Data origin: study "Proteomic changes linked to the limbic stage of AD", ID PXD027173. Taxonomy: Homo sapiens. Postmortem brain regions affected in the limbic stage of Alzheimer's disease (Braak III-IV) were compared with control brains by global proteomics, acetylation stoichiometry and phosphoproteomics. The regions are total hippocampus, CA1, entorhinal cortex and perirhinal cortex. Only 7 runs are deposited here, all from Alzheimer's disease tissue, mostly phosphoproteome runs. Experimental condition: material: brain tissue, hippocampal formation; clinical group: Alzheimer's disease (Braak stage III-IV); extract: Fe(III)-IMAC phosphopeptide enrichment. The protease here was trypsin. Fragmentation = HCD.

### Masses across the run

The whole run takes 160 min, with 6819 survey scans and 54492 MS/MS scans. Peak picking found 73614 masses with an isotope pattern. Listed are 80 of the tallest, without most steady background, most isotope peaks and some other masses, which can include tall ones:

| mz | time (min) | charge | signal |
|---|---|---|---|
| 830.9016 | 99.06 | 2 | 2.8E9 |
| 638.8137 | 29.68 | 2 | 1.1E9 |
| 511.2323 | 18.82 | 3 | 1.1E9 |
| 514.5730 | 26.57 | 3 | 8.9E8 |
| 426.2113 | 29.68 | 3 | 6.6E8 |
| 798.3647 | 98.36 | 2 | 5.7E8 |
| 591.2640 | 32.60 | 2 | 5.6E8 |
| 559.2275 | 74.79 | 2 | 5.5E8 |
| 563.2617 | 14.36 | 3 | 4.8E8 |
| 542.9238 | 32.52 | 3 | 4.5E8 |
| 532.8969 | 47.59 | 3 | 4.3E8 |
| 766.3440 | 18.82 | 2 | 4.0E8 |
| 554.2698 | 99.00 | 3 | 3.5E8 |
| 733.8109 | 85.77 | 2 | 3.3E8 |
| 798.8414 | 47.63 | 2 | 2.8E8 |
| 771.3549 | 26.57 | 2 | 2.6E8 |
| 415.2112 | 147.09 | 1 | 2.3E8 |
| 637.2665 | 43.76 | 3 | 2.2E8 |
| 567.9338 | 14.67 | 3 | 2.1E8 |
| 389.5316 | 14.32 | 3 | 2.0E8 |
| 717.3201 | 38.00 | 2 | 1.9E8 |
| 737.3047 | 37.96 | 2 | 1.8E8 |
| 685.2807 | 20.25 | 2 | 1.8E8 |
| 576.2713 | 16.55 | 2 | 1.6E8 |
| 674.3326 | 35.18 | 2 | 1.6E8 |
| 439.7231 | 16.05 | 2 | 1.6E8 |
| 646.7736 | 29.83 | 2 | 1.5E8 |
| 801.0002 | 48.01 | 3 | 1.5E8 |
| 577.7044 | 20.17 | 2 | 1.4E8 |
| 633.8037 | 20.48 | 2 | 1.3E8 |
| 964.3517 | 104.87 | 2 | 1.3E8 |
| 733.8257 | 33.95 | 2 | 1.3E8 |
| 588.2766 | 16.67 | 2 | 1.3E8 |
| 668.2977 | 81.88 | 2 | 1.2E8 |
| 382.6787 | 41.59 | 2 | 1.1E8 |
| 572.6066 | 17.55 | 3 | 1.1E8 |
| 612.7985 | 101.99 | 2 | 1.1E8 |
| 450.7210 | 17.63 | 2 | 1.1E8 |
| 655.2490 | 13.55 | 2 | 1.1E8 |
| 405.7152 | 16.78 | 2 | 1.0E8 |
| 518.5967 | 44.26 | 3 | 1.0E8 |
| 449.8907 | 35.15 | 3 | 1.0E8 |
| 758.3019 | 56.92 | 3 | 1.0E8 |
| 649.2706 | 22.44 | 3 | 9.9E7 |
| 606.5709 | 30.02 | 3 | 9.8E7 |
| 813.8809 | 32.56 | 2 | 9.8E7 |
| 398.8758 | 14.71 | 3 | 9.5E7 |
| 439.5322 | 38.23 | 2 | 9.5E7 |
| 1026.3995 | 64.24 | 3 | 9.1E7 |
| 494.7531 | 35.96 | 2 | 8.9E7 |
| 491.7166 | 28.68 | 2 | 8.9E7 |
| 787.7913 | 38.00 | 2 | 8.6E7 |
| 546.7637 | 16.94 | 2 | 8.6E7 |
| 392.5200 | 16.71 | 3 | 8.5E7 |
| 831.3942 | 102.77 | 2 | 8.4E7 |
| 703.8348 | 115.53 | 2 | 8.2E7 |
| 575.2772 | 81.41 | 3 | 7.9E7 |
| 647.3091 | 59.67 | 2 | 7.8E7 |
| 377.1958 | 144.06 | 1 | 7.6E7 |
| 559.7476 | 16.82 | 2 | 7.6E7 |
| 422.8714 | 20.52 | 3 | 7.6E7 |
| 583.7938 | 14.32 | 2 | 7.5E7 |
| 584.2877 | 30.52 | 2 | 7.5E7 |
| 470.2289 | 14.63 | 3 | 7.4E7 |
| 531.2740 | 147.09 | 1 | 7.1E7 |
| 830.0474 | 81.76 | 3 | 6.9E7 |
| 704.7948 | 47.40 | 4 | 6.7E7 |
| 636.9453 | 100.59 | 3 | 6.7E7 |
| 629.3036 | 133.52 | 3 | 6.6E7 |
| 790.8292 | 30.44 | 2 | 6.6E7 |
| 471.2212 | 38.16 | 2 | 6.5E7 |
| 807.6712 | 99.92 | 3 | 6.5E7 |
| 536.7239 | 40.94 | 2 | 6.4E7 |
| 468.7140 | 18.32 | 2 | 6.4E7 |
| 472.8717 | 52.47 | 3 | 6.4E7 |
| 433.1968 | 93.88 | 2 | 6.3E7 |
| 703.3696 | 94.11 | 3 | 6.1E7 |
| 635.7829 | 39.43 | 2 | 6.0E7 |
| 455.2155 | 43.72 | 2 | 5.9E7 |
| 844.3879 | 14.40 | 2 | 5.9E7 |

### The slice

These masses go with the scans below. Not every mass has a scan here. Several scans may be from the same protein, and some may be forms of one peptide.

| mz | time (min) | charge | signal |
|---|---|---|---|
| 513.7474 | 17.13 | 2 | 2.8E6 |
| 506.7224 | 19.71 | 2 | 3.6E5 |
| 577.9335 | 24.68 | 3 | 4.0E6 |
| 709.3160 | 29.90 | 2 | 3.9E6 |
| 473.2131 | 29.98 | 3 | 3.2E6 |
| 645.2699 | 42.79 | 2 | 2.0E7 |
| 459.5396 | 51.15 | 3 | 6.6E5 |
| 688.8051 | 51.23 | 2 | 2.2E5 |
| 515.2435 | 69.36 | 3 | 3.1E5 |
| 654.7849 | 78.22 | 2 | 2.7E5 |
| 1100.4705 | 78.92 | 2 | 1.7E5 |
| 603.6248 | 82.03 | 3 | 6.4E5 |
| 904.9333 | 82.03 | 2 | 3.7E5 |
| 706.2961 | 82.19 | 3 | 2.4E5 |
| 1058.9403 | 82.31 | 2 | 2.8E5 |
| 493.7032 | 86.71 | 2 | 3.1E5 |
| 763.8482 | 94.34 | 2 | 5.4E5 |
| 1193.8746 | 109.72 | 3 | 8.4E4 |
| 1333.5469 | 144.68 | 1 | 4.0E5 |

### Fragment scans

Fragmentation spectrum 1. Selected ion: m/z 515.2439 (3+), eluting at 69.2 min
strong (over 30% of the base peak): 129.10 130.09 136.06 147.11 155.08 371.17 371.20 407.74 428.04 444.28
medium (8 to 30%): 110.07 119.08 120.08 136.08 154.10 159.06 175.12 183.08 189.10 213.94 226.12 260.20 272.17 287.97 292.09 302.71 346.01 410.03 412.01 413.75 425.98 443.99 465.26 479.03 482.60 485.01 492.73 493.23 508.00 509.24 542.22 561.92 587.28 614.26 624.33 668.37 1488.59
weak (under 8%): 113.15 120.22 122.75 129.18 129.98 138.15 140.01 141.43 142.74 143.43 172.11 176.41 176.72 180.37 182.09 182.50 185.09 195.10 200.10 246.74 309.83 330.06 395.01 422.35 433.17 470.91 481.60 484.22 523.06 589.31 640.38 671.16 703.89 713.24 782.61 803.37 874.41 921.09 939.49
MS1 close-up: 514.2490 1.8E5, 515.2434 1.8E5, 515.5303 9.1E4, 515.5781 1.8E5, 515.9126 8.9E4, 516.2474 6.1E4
Proposed peptide: QAS[Phospho]FTDVRDPSLK
Match probability: 98%
Peak annotations: imm F at 120.08; y1-H2O at 129.10; y1-NH3 at 130.09; y1 at 147.11; a2 at 172.11; b2-H2O at 182.09; b2-NH3 at 183.08; b2 at 200.10; y2 at 260.20; int DVR at 371.20; y7^2 at 407.74; y4 at 444.28; y8^2 at 465.26; precursor-H2O^3 at 509.24; y10^2 at 589.31

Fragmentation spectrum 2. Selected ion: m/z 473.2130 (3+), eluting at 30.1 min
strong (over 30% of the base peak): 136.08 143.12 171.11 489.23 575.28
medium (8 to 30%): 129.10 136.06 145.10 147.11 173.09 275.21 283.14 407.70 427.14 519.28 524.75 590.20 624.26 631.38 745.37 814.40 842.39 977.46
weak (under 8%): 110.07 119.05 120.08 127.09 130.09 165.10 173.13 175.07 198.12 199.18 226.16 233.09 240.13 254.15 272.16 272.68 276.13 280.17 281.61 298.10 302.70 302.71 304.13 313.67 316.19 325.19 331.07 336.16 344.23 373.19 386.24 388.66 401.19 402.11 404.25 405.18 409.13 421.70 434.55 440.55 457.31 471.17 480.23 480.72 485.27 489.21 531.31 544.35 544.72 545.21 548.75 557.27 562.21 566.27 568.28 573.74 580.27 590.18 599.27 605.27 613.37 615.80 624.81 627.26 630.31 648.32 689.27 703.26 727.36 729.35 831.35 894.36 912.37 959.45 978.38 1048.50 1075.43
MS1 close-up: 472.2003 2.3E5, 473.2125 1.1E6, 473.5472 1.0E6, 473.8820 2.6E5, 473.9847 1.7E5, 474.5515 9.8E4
Proposed peptide: AVTAYS[Phospho]PEDEKK
Match probability: 99%
Peak annotations: y1-H2O at 129.10; y1-NH3 at 130.09; imm Y at 136.08; a2 at 143.12; int TA-CO at 145.10; y1 at 147.11; b2 at 171.11; int TA at 173.09; b3-H2O at 254.15; b3 at 272.16; y2 at 275.21; b4-H2O at 325.19; int YS[Phospho] at 331.07; int TAY at 336.16; y6^2 at 373.19; y3-H2O at 386.24; int AYS[Phospho] at 402.11; y3 at 404.25; y7-H3PO4^2 at 407.70; precursor-H3PO4^3 at 440.55; int PEDE at 471.17; y8-H3PO4^2 at 489.23; y4 at 519.28; y9-H3PO4^2 at 524.75; y9^2 at 573.74; int PEDEK at 599.27; y10^2 at 624.26; y11-H3PO4^2 at 624.81; b11-H2O^2 at 627.26; y5-H2O at 630.31; y5 at 648.32; y6-H2O at 727.36; y6 at 745.37; y7-H3PO4 at 814.40; y7-H2O at 894.36; y7 at 912.37; y8-H3PO4 at 977.46; y9-H3PO4 at 1048.50; y8 at 1075.43

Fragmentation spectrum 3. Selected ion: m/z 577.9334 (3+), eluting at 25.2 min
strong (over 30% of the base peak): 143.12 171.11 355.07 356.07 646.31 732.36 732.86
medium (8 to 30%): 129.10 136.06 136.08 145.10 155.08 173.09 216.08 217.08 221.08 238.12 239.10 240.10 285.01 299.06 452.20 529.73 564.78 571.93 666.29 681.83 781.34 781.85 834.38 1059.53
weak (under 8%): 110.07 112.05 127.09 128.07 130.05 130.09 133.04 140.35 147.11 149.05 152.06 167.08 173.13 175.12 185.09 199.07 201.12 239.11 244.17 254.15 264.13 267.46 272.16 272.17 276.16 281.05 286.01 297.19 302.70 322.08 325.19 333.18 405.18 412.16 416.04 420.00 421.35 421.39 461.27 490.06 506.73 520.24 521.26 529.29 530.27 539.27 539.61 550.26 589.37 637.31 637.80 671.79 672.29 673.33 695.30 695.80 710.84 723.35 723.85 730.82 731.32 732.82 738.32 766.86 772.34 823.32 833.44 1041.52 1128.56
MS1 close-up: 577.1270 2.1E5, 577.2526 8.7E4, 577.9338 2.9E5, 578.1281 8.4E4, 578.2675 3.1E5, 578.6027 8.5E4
Relative to scan 2, this peptide measures about 314.16 Da heavier. The peaks in common include scan 2's b2, b3 and y1. Shifted by that mass, divided by the ion's charge: scan 2's y2 to 589.37 (y5 here), y4 to 833.44 (y7 here), y6 to 1059.53 (y9 here), y6^2 to 530.27 (y9^2 here), y9^2 to 730.82 (y12^2 here).
Proposed peptide: AVTAYS[Phospho]PEDEKKGEK
Match probability: 99%
Peak annotations: y1-H2O at 129.10; y1-NH3 at 130.09; imm Y at 136.08; a2 at 143.12; y1 at 147.11; b2 at 171.11; a3 at 244.17; b3-H2O at 254.15; b3 at 272.16; y2 at 276.16; b4-H2O at 325.19; y3 at 333.18; y4 at 461.27; y9-H2O^2 at 521.26; y9^2 at 530.27; y10-H3PO4^2 at 564.78; precursor-H2O^3 at 571.93; y5 at 589.37; y11-H3PO4^2 at 646.31; y12-H3PO4^2 at 681.83; y11^2 at 695.30; y11^2 M+1 at 695.80; y12^2 at 730.82; y12^2 M+1 at 731.32; y13-H3PO4^2 at 732.36; y13-H3PO4^2 M+1 at 732.86; y13-H2O^2 at 772.34; y13^2 at 781.34; y13^2 M+1 at 781.85; y7 at 833.44; y9-H2O at 1041.52; y9 at 1059.53; y10-H3PO4 at 1128.56

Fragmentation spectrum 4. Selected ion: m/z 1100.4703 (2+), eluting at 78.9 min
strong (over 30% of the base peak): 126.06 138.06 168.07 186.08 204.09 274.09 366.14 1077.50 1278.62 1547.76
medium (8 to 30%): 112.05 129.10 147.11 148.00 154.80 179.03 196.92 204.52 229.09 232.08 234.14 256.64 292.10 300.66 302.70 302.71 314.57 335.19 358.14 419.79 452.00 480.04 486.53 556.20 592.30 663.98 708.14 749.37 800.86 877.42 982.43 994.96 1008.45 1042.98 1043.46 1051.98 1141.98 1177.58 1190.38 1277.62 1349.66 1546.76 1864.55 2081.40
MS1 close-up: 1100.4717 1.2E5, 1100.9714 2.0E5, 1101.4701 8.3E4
Proposed peptide: NNEES[Phospho]PTATVAEQGEDITSK
Match probability: 99%
Peak annotations: y1-H2O at 129.10; y1 at 147.11; b2 at 229.09; y2 at 234.14; y3 at 335.19; b3 at 358.14; b5-H3PO4 at 556.20; y7 at 749.37; y8 at 877.42; y10 at 1077.50; y12 at 1277.62; y15 at 1546.76

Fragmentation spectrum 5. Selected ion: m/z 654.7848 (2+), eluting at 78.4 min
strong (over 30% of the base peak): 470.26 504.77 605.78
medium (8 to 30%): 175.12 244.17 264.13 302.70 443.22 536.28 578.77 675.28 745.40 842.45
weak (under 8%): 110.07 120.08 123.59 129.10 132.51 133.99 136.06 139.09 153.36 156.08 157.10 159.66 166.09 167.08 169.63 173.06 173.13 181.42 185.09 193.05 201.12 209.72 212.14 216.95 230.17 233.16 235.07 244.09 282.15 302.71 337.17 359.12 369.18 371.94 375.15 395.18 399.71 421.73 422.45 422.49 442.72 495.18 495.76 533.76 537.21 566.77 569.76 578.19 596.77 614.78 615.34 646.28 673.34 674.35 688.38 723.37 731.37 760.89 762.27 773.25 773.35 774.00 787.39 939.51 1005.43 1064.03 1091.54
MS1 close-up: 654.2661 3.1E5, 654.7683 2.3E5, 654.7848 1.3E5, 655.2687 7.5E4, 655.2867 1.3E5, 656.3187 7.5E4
Proposed peptide: DSS[Phospho]PPGPRPTAF
Match probability: 65%
Peak annotations: imm F at 120.08; y1 at 166.09; y8^2 at 421.73; y9^2 at 470.26; y10-H3PO4^2 at 504.77; precursor-NH3^2 at 646.28; y6 at 688.38; y7 at 745.40; y8 at 842.45; y9 at 939.51

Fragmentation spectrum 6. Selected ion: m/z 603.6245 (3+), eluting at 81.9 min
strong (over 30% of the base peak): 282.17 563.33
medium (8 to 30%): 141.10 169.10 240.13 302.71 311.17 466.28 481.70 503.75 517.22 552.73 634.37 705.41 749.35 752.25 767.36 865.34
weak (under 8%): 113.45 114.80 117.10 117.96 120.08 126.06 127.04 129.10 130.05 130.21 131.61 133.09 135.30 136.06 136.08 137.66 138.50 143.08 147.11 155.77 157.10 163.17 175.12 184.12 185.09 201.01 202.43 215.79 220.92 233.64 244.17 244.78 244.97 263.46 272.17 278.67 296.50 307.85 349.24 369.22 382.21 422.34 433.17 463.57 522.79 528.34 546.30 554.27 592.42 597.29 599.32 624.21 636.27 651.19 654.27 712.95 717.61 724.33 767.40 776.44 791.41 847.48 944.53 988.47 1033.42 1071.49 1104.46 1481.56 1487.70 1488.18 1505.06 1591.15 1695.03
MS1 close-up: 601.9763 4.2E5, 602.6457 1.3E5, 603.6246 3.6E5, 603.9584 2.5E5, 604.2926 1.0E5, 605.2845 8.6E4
Proposed peptide: TS[Phospho]PEQELPAAAAPPPPR
Match probability: 60%
Alternatives: T[Phospho]SPEQELPAAAAPPPPR, 35%
The doubt is over which residue is modified.
Peak annotations (top candidate): int PA-CO at 141.10; int AA at 143.08; int PA at 169.10; y1 at 175.12; y4^2 at 233.64; int PAA at 240.13; y2 at 272.17; y5^2 at 282.17; int PAAA at 311.17; y3 at 369.22; int PAAAA at 382.21; y4 at 466.28; y5-NH3 at 546.30; y5 at 563.33; int PEQEL at 597.29; y6 at 634.37; b6-H3PO4 at 654.27; y7 at 705.41; b6 at 752.25; b7-H3PO4 at 767.36; y8 at 776.44; y9 at 847.48; b7 at 865.34; y10 at 944.53; b9 at 1033.42; b10 at 1104.46

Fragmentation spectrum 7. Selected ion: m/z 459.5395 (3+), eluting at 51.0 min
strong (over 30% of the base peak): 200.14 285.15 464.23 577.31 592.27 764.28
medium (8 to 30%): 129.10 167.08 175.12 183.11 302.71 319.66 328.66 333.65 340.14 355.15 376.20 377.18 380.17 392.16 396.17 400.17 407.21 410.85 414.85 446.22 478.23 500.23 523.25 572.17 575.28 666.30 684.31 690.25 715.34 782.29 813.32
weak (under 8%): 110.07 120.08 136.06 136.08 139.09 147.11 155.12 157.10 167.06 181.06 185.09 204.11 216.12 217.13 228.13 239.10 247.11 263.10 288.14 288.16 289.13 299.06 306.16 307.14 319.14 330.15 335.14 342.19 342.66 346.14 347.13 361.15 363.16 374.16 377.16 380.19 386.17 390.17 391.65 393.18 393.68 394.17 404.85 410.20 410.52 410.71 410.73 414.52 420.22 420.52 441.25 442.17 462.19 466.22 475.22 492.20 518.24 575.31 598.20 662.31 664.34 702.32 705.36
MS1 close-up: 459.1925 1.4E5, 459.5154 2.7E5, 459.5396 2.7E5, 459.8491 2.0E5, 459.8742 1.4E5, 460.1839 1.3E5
Proposed peptide: EYRS[Phospho]PSLGTMR
Match probability: 98%
Peak annotations: imm Y at 136.08; y1 at 175.12; y3^2 at 204.11; y2-NH3 at 289.13; y2 at 306.16; b6-H2O^2 at 391.65; y3 at 407.21; y4-H2O at 446.22; y4 at 464.23; b4-H3PO4 at 518.24; y5 at 577.31; b4-H2O at 598.20; y6 at 664.34; b6-H3PO4 at 702.32; b6-H2O at 782.29

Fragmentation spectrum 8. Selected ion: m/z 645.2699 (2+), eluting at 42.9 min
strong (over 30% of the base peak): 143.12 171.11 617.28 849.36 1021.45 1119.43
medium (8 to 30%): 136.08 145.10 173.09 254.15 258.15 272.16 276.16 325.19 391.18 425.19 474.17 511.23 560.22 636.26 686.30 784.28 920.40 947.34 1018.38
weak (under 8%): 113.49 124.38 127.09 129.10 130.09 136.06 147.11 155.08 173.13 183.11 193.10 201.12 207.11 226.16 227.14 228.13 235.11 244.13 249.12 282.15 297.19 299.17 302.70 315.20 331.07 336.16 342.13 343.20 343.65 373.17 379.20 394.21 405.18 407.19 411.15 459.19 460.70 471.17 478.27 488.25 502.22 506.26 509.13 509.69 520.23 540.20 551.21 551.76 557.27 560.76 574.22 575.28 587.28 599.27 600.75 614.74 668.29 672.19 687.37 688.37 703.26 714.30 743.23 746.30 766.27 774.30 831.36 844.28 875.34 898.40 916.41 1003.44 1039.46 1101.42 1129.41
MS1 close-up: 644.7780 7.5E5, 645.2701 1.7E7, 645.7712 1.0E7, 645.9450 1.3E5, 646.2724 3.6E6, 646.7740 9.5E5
Relative to scan 2, this peptide measures about 128.09 Da lighter. The peaks in common include that scan's b2, b3 and y1. Shifted by that mass: scan 2's y3 to 276.16 (y2 here), y4 to 391.18 (y3 here), y5 to 520.23 (y4 here), y6 to 617.28 (y5 here), y7 to 784.28 (y6 here).
Proposed peptide: AVTAYS[Phospho]PEDEK
Match probability: 99%
Peak annotations: y1-H2O at 129.10; y1-NH3 at 130.09; imm Y at 136.08; a2 at 143.12; int TA-CO at 145.10; y1 at 147.11; int TA-H2O at 155.08; b2 at 171.11; int TA at 173.09; int VT-CO at 173.13; int VT-H2O at 183.11; int VT at 201.12; int AY-CO at 207.11; int AY at 235.11; b3-H2O at 254.15; y2-H2O at 258.15; b3 at 272.16; y2 at 276.16; a4 at 315.20; b4-H2O at 325.19; int YS[Phospho] at 331.07; int TAY at 336.16; int PED at 342.13; b4 at 343.20; y6-H3PO4^2 at 343.65; y3-H2O at 373.17; y3 at 391.18; y7-H3PO4^2 at 425.19; y8-H3PO4^2 at 460.70; int PEDE at 471.17; y7^2 at 474.17; a5 at 478.27; b5-H2O at 488.25; b5 at 506.26; int S[Phospho]PED at 509.13; y8^2 at 509.69; y9-H3PO4^2 at 511.23; y4 at 520.23; y9-H2O^2 at 551.21; y9^2 at 560.22; y10-H3PO4^2 at 560.76; b6-H3PO4 at 575.28; y5-H2O at 599.27; y10-H2O^2 at 600.75; y5 at 617.28; precursor-H2O^2 at 636.26; y6-H3PO4 at 686.30; y6-H2O at 766.27; y6 at 784.28; y7-H3PO4 at 849.36; b9-H3PO4 at 916.41; y8-H3PO4 at 920.40; y7 at 947.34; y8 at 1018.38; y9-H3PO4 at 1021.45; y9-H2O at 1101.42; y9 at 1119.43

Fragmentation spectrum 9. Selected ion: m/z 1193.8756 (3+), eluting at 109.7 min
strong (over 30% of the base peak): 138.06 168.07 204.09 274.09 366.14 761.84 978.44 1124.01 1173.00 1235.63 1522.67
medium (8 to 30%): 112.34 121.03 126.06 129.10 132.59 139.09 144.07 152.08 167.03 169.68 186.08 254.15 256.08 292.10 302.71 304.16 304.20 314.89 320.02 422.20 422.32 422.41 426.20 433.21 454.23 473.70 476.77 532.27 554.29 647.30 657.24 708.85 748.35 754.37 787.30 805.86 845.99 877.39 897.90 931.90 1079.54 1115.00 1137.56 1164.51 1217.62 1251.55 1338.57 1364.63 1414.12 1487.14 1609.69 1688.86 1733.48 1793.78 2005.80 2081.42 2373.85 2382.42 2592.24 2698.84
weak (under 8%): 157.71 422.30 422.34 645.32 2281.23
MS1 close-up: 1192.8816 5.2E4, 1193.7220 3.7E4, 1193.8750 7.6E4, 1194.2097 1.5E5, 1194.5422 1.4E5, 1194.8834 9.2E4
Proposed peptide: EAKPGAAEPEVGVPSSLS[Phospho]PSSPSSSWTETDVEER
Match probability: 90%
Peak annotations: y2 at 304.16; int PGAAE at 426.20; y3 at 433.21; y4 at 532.27; b6 at 554.29; y5 at 647.30; y6 at 748.35; b8 at 754.37; y13^2 at 761.84; y7 at 877.39; y17-H3PO4^2 at 931.90; y8 at 978.44; b11 at 1079.54; y21-H3PO4^2 at 1124.01; y9 at 1164.51; y21^2 at 1173.00; b13-H2O at 1217.62; b13 at 1235.63; y10 at 1251.55; y11 at 1338.57; y26-H3PO4^2 at 1364.63; y13 at 1522.67; y14 at 1609.69; b18-H3PO4 at 1688.86; y16 at 1793.78

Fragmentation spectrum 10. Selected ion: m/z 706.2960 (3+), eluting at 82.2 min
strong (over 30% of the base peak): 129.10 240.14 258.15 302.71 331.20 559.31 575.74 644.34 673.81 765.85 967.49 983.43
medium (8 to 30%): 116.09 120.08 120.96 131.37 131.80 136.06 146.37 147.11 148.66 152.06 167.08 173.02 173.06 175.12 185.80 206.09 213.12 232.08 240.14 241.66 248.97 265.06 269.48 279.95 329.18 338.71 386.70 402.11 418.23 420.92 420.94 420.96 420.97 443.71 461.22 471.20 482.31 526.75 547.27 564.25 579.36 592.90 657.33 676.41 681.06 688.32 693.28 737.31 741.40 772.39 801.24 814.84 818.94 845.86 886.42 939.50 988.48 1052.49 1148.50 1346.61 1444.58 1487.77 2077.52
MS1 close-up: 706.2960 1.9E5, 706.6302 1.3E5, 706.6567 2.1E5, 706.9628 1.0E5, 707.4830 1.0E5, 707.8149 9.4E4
Proposed peptide: GSLAC[Carbamidomethyl]PSPTC[Carbamidomethyl]FS[Phospho]PQESPSK
Match probability: 98%
Peak annotations: imm F at 120.08; y1-H2O at 129.10; y1 at 147.11; b3-H2O at 240.14; b3 at 258.15; b4 at 329.18; y3 at 331.20; y7^2 at 386.70; y4 at 418.23; b5-H2O at 471.20; y5 at 547.27; y6-H2O at 657.33; y12-H3PO4^2 at 673.81; y14-H3PO4^2 at 765.85; y7 at 772.39; y14^2 at 814.84; y15-H3PO4^2 at 845.86; y9-H3PO4 at 988.48; y10-H3PO4 at 1148.50; y12-H3PO4 at 1346.61; y12 at 1444.58

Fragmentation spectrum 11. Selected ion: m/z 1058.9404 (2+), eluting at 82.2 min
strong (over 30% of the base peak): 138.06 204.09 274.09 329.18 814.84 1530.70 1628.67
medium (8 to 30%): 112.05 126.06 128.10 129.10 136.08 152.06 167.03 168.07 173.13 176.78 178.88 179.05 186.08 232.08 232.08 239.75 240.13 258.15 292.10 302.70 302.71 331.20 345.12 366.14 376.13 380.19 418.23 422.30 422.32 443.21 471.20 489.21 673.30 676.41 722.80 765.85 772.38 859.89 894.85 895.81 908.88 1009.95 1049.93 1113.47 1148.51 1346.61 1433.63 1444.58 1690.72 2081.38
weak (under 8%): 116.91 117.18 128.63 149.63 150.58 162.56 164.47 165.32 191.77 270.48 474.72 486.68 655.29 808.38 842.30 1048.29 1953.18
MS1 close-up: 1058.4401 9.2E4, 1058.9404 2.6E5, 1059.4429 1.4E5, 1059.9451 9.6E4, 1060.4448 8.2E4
Same neutral mass as scan 10, at another charge and at about the same time. The peaks in common include that scan's b3, b4, y3, y4, y7, y12 and y14^2.
Proposed peptide: GSLAC[Carbamidomethyl]PSPTC[Carbamidomethyl]FS[Phospho]PQESPSK
Match probability: 98%
Peak annotations: y1-H2O at 129.10; int AC[Carbamidomethyl] at 232.08; b3-H2O at 240.13; b3 at 258.15; b4 at 329.18; y3 at 331.20; int C[Carbamidomethyl]PS at 345.12; y4 at 418.23; b5-H2O at 471.20; b5 at 489.21; b7-H2O at 655.29; b7 at 673.30; y12^2 at 722.80; y14-H3PO4^2 at 765.85; y7 at 772.38; y14^2 at 814.84; y15^2 at 894.85; precursor-H3PO4^2 at 1009.95; precursor-H2O^2 at 1049.93; y10-H3PO4 at 1148.51; y12-H3PO4 at 1346.61; y13-H3PO4 at 1433.63; y12 at 1444.58; y14-H3PO4 at 1530.70; y14 at 1628.67; y15-H3PO4 at 1690.72

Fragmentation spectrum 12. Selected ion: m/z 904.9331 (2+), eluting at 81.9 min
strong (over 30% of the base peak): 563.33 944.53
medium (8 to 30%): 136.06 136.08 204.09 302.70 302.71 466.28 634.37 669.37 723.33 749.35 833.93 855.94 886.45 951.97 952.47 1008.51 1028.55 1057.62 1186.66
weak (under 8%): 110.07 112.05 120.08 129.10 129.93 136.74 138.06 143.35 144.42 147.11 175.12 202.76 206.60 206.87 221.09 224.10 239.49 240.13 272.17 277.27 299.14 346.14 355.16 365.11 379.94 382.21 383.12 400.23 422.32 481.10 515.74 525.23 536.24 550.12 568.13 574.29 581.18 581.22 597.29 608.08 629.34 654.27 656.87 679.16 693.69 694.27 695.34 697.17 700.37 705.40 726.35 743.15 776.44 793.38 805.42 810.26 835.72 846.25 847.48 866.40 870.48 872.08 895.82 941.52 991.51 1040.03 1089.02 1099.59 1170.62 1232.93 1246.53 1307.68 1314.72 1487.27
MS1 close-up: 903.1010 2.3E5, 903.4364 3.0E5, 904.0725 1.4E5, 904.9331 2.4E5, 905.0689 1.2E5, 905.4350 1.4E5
Proposed peptide: TS[Phospho]PEQELPAAAAPPPPR
Match probability: 95%
Peak annotations: y1 at 175.12; int PAA at 240.13; y2 at 272.17; int PEQ at 355.16; int PAAAA at 382.21; y4 at 466.28; b5-H3PO4 at 525.23; y5 at 563.33; int PEQEL at 597.29; y6 at 634.37; b6-H3PO4 at 654.27; y7 at 705.40; y8 at 776.44; y16-H3PO4^2 at 805.42; y9 at 847.48; precursor-H3PO4^2 at 855.94; y10 at 944.53; y11 at 1057.62; y12 at 1186.66; b12 at 1246.53; y13 at 1314.72

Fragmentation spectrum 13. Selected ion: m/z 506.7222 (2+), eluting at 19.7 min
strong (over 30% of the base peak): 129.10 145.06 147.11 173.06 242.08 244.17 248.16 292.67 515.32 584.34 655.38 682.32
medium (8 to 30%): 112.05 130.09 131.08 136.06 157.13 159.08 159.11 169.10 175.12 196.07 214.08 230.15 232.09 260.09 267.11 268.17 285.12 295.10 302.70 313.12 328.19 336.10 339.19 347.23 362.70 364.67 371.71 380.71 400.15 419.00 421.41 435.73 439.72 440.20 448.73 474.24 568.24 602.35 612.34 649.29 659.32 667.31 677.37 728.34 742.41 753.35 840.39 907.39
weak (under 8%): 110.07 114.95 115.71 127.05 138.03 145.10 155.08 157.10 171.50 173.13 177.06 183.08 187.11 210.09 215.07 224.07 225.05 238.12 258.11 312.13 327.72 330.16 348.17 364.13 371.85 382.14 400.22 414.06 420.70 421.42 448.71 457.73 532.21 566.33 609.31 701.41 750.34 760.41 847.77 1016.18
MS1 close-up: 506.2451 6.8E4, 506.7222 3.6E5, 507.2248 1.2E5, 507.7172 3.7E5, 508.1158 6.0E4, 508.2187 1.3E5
Proposed peptide: DGSAS[Phospho]PAVTK
Match probability: 99%
Peak annotations: y1-H2O at 129.10; y1-NH3 at 130.09; int SA-CO at 131.08; a2 at 145.06; y1 at 147.11; int SA at 159.08; int PA at 169.10; b2 at 173.06; y2-H2O at 230.15; a3 at 232.09; b3-H2O at 242.08; y2 at 248.16; b3 at 260.09; int PAV at 268.17; y6-H3PO4^2 at 292.67; b4-H2O at 313.12; y7-H3PO4^2 at 328.19; int AS[Phospho]P at 336.10; y3 at 347.23; y8-H3PO4^2 at 371.71; b5-H3PO4 at 400.15; y9-H3PO4^2 at 400.22; y8^2 at 420.70; y9-H2O^2 at 440.20; precursor-H3PO4^2 at 457.73; y5 at 515.32; b7-H3PO4 at 568.24; y6-H3PO4 at 584.34; y7-H3PO4 at 655.38; b8-H3PO4 at 667.31; y6 at 682.32; y8-H3PO4 at 742.41; y7 at 753.35; y8 at 840.39

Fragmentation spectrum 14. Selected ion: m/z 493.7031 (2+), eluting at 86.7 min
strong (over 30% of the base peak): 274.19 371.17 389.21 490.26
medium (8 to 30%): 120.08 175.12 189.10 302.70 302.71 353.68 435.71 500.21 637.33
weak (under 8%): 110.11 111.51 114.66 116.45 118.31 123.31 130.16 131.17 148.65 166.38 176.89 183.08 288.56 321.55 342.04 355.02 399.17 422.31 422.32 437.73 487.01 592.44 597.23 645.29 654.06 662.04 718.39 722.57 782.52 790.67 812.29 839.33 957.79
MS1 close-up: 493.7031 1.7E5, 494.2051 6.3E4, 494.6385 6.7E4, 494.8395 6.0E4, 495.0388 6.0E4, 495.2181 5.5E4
Proposed peptide: [Gln->pyro-Glu]-QAS[Phospho]FTDVR
Match probability: 99%
Peak annotations: imm F at 120.08; y1 at 175.12; b2 at 183.08; y2 at 274.19; y6-H3PO4^2 at 353.68; y3 at 389.21; b4-H3PO4 at 399.17; y4 at 490.26; b5-H3PO4 at 500.21; y5 at 637.33; b7 at 812.29

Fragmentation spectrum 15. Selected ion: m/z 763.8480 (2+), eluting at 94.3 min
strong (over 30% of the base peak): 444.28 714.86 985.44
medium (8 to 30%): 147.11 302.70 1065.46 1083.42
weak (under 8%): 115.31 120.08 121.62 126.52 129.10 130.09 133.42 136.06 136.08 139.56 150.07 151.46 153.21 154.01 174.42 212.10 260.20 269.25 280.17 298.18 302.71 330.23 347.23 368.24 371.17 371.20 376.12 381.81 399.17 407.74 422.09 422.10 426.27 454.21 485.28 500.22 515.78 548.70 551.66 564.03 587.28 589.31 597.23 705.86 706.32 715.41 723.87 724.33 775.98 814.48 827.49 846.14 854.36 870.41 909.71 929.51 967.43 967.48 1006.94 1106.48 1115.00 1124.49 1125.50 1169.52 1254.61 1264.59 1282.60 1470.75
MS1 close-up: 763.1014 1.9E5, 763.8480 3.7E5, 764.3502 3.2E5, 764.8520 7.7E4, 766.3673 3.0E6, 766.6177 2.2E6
Relative to scan 1, the neutral mass is about 17.03 Da lighter. The peaks in common include that scan's y1, y2, y4, y7^2 and y10^2.
Proposed peptide: [Gln->pyro-Glu]-QAS[Phospho]FTDVRDPSLK
Match probability: 99%
Peak annotations: imm F at 120.08; y1-H2O at 129.10; y1-NH3 at 130.09; y1 at 147.11; y2 at 260.20; int PSL-H2O at 280.17; int PSL at 298.18; y3 at 347.23; int DVR at 371.20; b4-H3PO4 at 399.17; y7^2 at 407.74; y4-H2O at 426.27; y4 at 444.28; b5-H3PO4 at 500.22; y9^2 at 515.78; y10^2 at 589.31; precursor-H3PO4^2 at 714.86; y6 at 715.41; y7 at 814.48; b8-H3PO4 at 870.41; y8 at 929.51; b9-H3PO4 at 985.44; b9 at 1083.42; b11-H3PO4 at 1169.52; b12-H3PO4 at 1282.60

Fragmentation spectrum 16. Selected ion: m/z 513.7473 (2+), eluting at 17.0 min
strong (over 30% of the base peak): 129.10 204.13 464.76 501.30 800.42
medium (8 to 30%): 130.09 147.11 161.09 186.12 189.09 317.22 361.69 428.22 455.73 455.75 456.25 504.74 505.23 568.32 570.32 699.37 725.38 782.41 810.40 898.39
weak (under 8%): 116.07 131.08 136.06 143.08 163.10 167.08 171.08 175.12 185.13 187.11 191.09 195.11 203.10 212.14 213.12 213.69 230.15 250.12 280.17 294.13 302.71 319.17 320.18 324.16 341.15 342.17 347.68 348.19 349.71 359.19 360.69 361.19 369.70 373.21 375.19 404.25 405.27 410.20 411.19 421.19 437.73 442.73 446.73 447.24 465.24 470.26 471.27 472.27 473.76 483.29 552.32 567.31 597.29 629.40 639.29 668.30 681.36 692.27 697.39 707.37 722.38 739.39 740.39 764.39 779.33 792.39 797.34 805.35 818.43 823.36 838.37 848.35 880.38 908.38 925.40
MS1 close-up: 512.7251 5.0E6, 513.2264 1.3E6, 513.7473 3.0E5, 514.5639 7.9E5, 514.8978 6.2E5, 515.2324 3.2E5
Proposed peptide: KTES[Phospho]PSLGK
Match probability: 99%
Peak annotations: y1-H2O at 129.10; y1-NH3 at 130.09; y1 at 147.11; y2-H2O at 186.12; y2-NH3 at 187.11; y2 at 204.13; b2-H2O at 212.14; b2-NH3 at 213.12; b2 at 230.15; y3 at 317.22; b3-NH3 at 342.17; b3 at 359.19; y4 at 404.25; b4-H3PO4 at 428.22; precursor-H3PO4^2 at 464.76; y5-H2O at 483.29; y5 at 501.30; precursor-H2O^2 at 504.74; precursor-NH3^2 at 505.23; y6-H3PO4 at 570.32; y6 at 668.30; b6-H2O at 692.27; y7-H3PO4 at 699.37; b7-H3PO4 at 725.38; y7-H2O at 779.33; b8-H3PO4 at 782.41; y7 at 797.34; y8-H3PO4 at 800.42; b7-H2O at 805.35; b7 at 823.36; b8 at 880.38; y8 at 898.39

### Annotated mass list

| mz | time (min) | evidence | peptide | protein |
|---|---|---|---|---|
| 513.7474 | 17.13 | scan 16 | KTES[Phospho]PSLGK | GPRIN1 |
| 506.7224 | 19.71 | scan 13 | DGSAS[Phospho]PAVTK | VPS13A |
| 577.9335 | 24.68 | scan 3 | AVTAYS[Phospho]PEDEKKGEK | KIAA0513 |
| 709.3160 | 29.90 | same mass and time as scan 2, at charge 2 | AVTAYS[Phospho]PEDEKK | KIAA0513 |
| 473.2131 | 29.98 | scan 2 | AVTAYS[Phospho]PEDEKK | KIAA0513 |
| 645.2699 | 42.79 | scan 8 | AVTAYS[Phospho]PEDEK | KIAA0513 |
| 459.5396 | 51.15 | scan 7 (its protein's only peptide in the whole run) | EYRS[Phospho]PSLGTMR | FN3K (rests on one peptide) |
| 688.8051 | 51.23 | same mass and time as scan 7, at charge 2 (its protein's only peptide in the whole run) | EYRS[Phospho]PSLGTMR | FN3K (rests on one peptide) |
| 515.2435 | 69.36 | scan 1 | QAS[Phospho]FTDVRDPSLK | VPS13A |
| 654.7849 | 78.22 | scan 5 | DSS[Phospho]PPGPRPTAF (uncertain) | GPRIN1, if the peptide is right |
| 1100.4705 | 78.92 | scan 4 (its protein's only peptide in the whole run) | NNEES[Phospho]PTATVAEQGEDITSK | FKBP5 (rests on one peptide) |
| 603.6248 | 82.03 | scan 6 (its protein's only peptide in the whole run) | TS[Phospho]PEQELPAAAAPPPPR (site uncertain) | SLC6A5 (rests on one peptide) |
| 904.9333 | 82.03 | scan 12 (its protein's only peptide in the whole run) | TS[Phospho]PEQELPAAAAPPPPR | SLC6A5 (rests on one peptide) |
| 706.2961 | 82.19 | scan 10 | GSLAC[Carbamidomethyl]PSPTC[Carbamidomethyl]FS[Phospho]PQESPSK | GPRIN1 |
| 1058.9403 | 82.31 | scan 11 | GSLAC[Carbamidomethyl]PSPTC[Carbamidomethyl]FS[Phospho]PQESPSK | GPRIN1 |
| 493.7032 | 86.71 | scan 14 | [Gln->pyro-Glu]-QAS[Phospho]FTDVR | VPS13A |
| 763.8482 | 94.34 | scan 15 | [Gln->pyro-Glu]-QAS[Phospho]FTDVRDPSLK | VPS13A |
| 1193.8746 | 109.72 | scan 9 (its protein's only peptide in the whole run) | EAKPGAAEPEVGVPSSLS[Phospho]PSSPSSSWTETDVEER | PDE12 (rests on one peptide) |
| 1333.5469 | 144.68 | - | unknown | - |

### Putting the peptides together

- Scans 1, 13, 14 and 15: 3 peptides of Intermembrane lipid transfer protein VPS13A (VPS13A, Q96RL7). These scans cover residues 1344-1353 and 1414-1426 of its 3174 residues.
- Scans 2, 3 and 8: 3 peptides of Uncharacterized protein KIAA0513 (KIAA0513, O60268). These scans cover residues 274-288 of its 411 residues.
- Scans 10, 11 and 16: 2 peptides of G protein-regulated inducer of neurite outgrowth 1 (GPRIN1, Q7Z2K8). These scans cover residues 89-107 and 701-709 of its 1008 residues. Scan 5 may belong here too.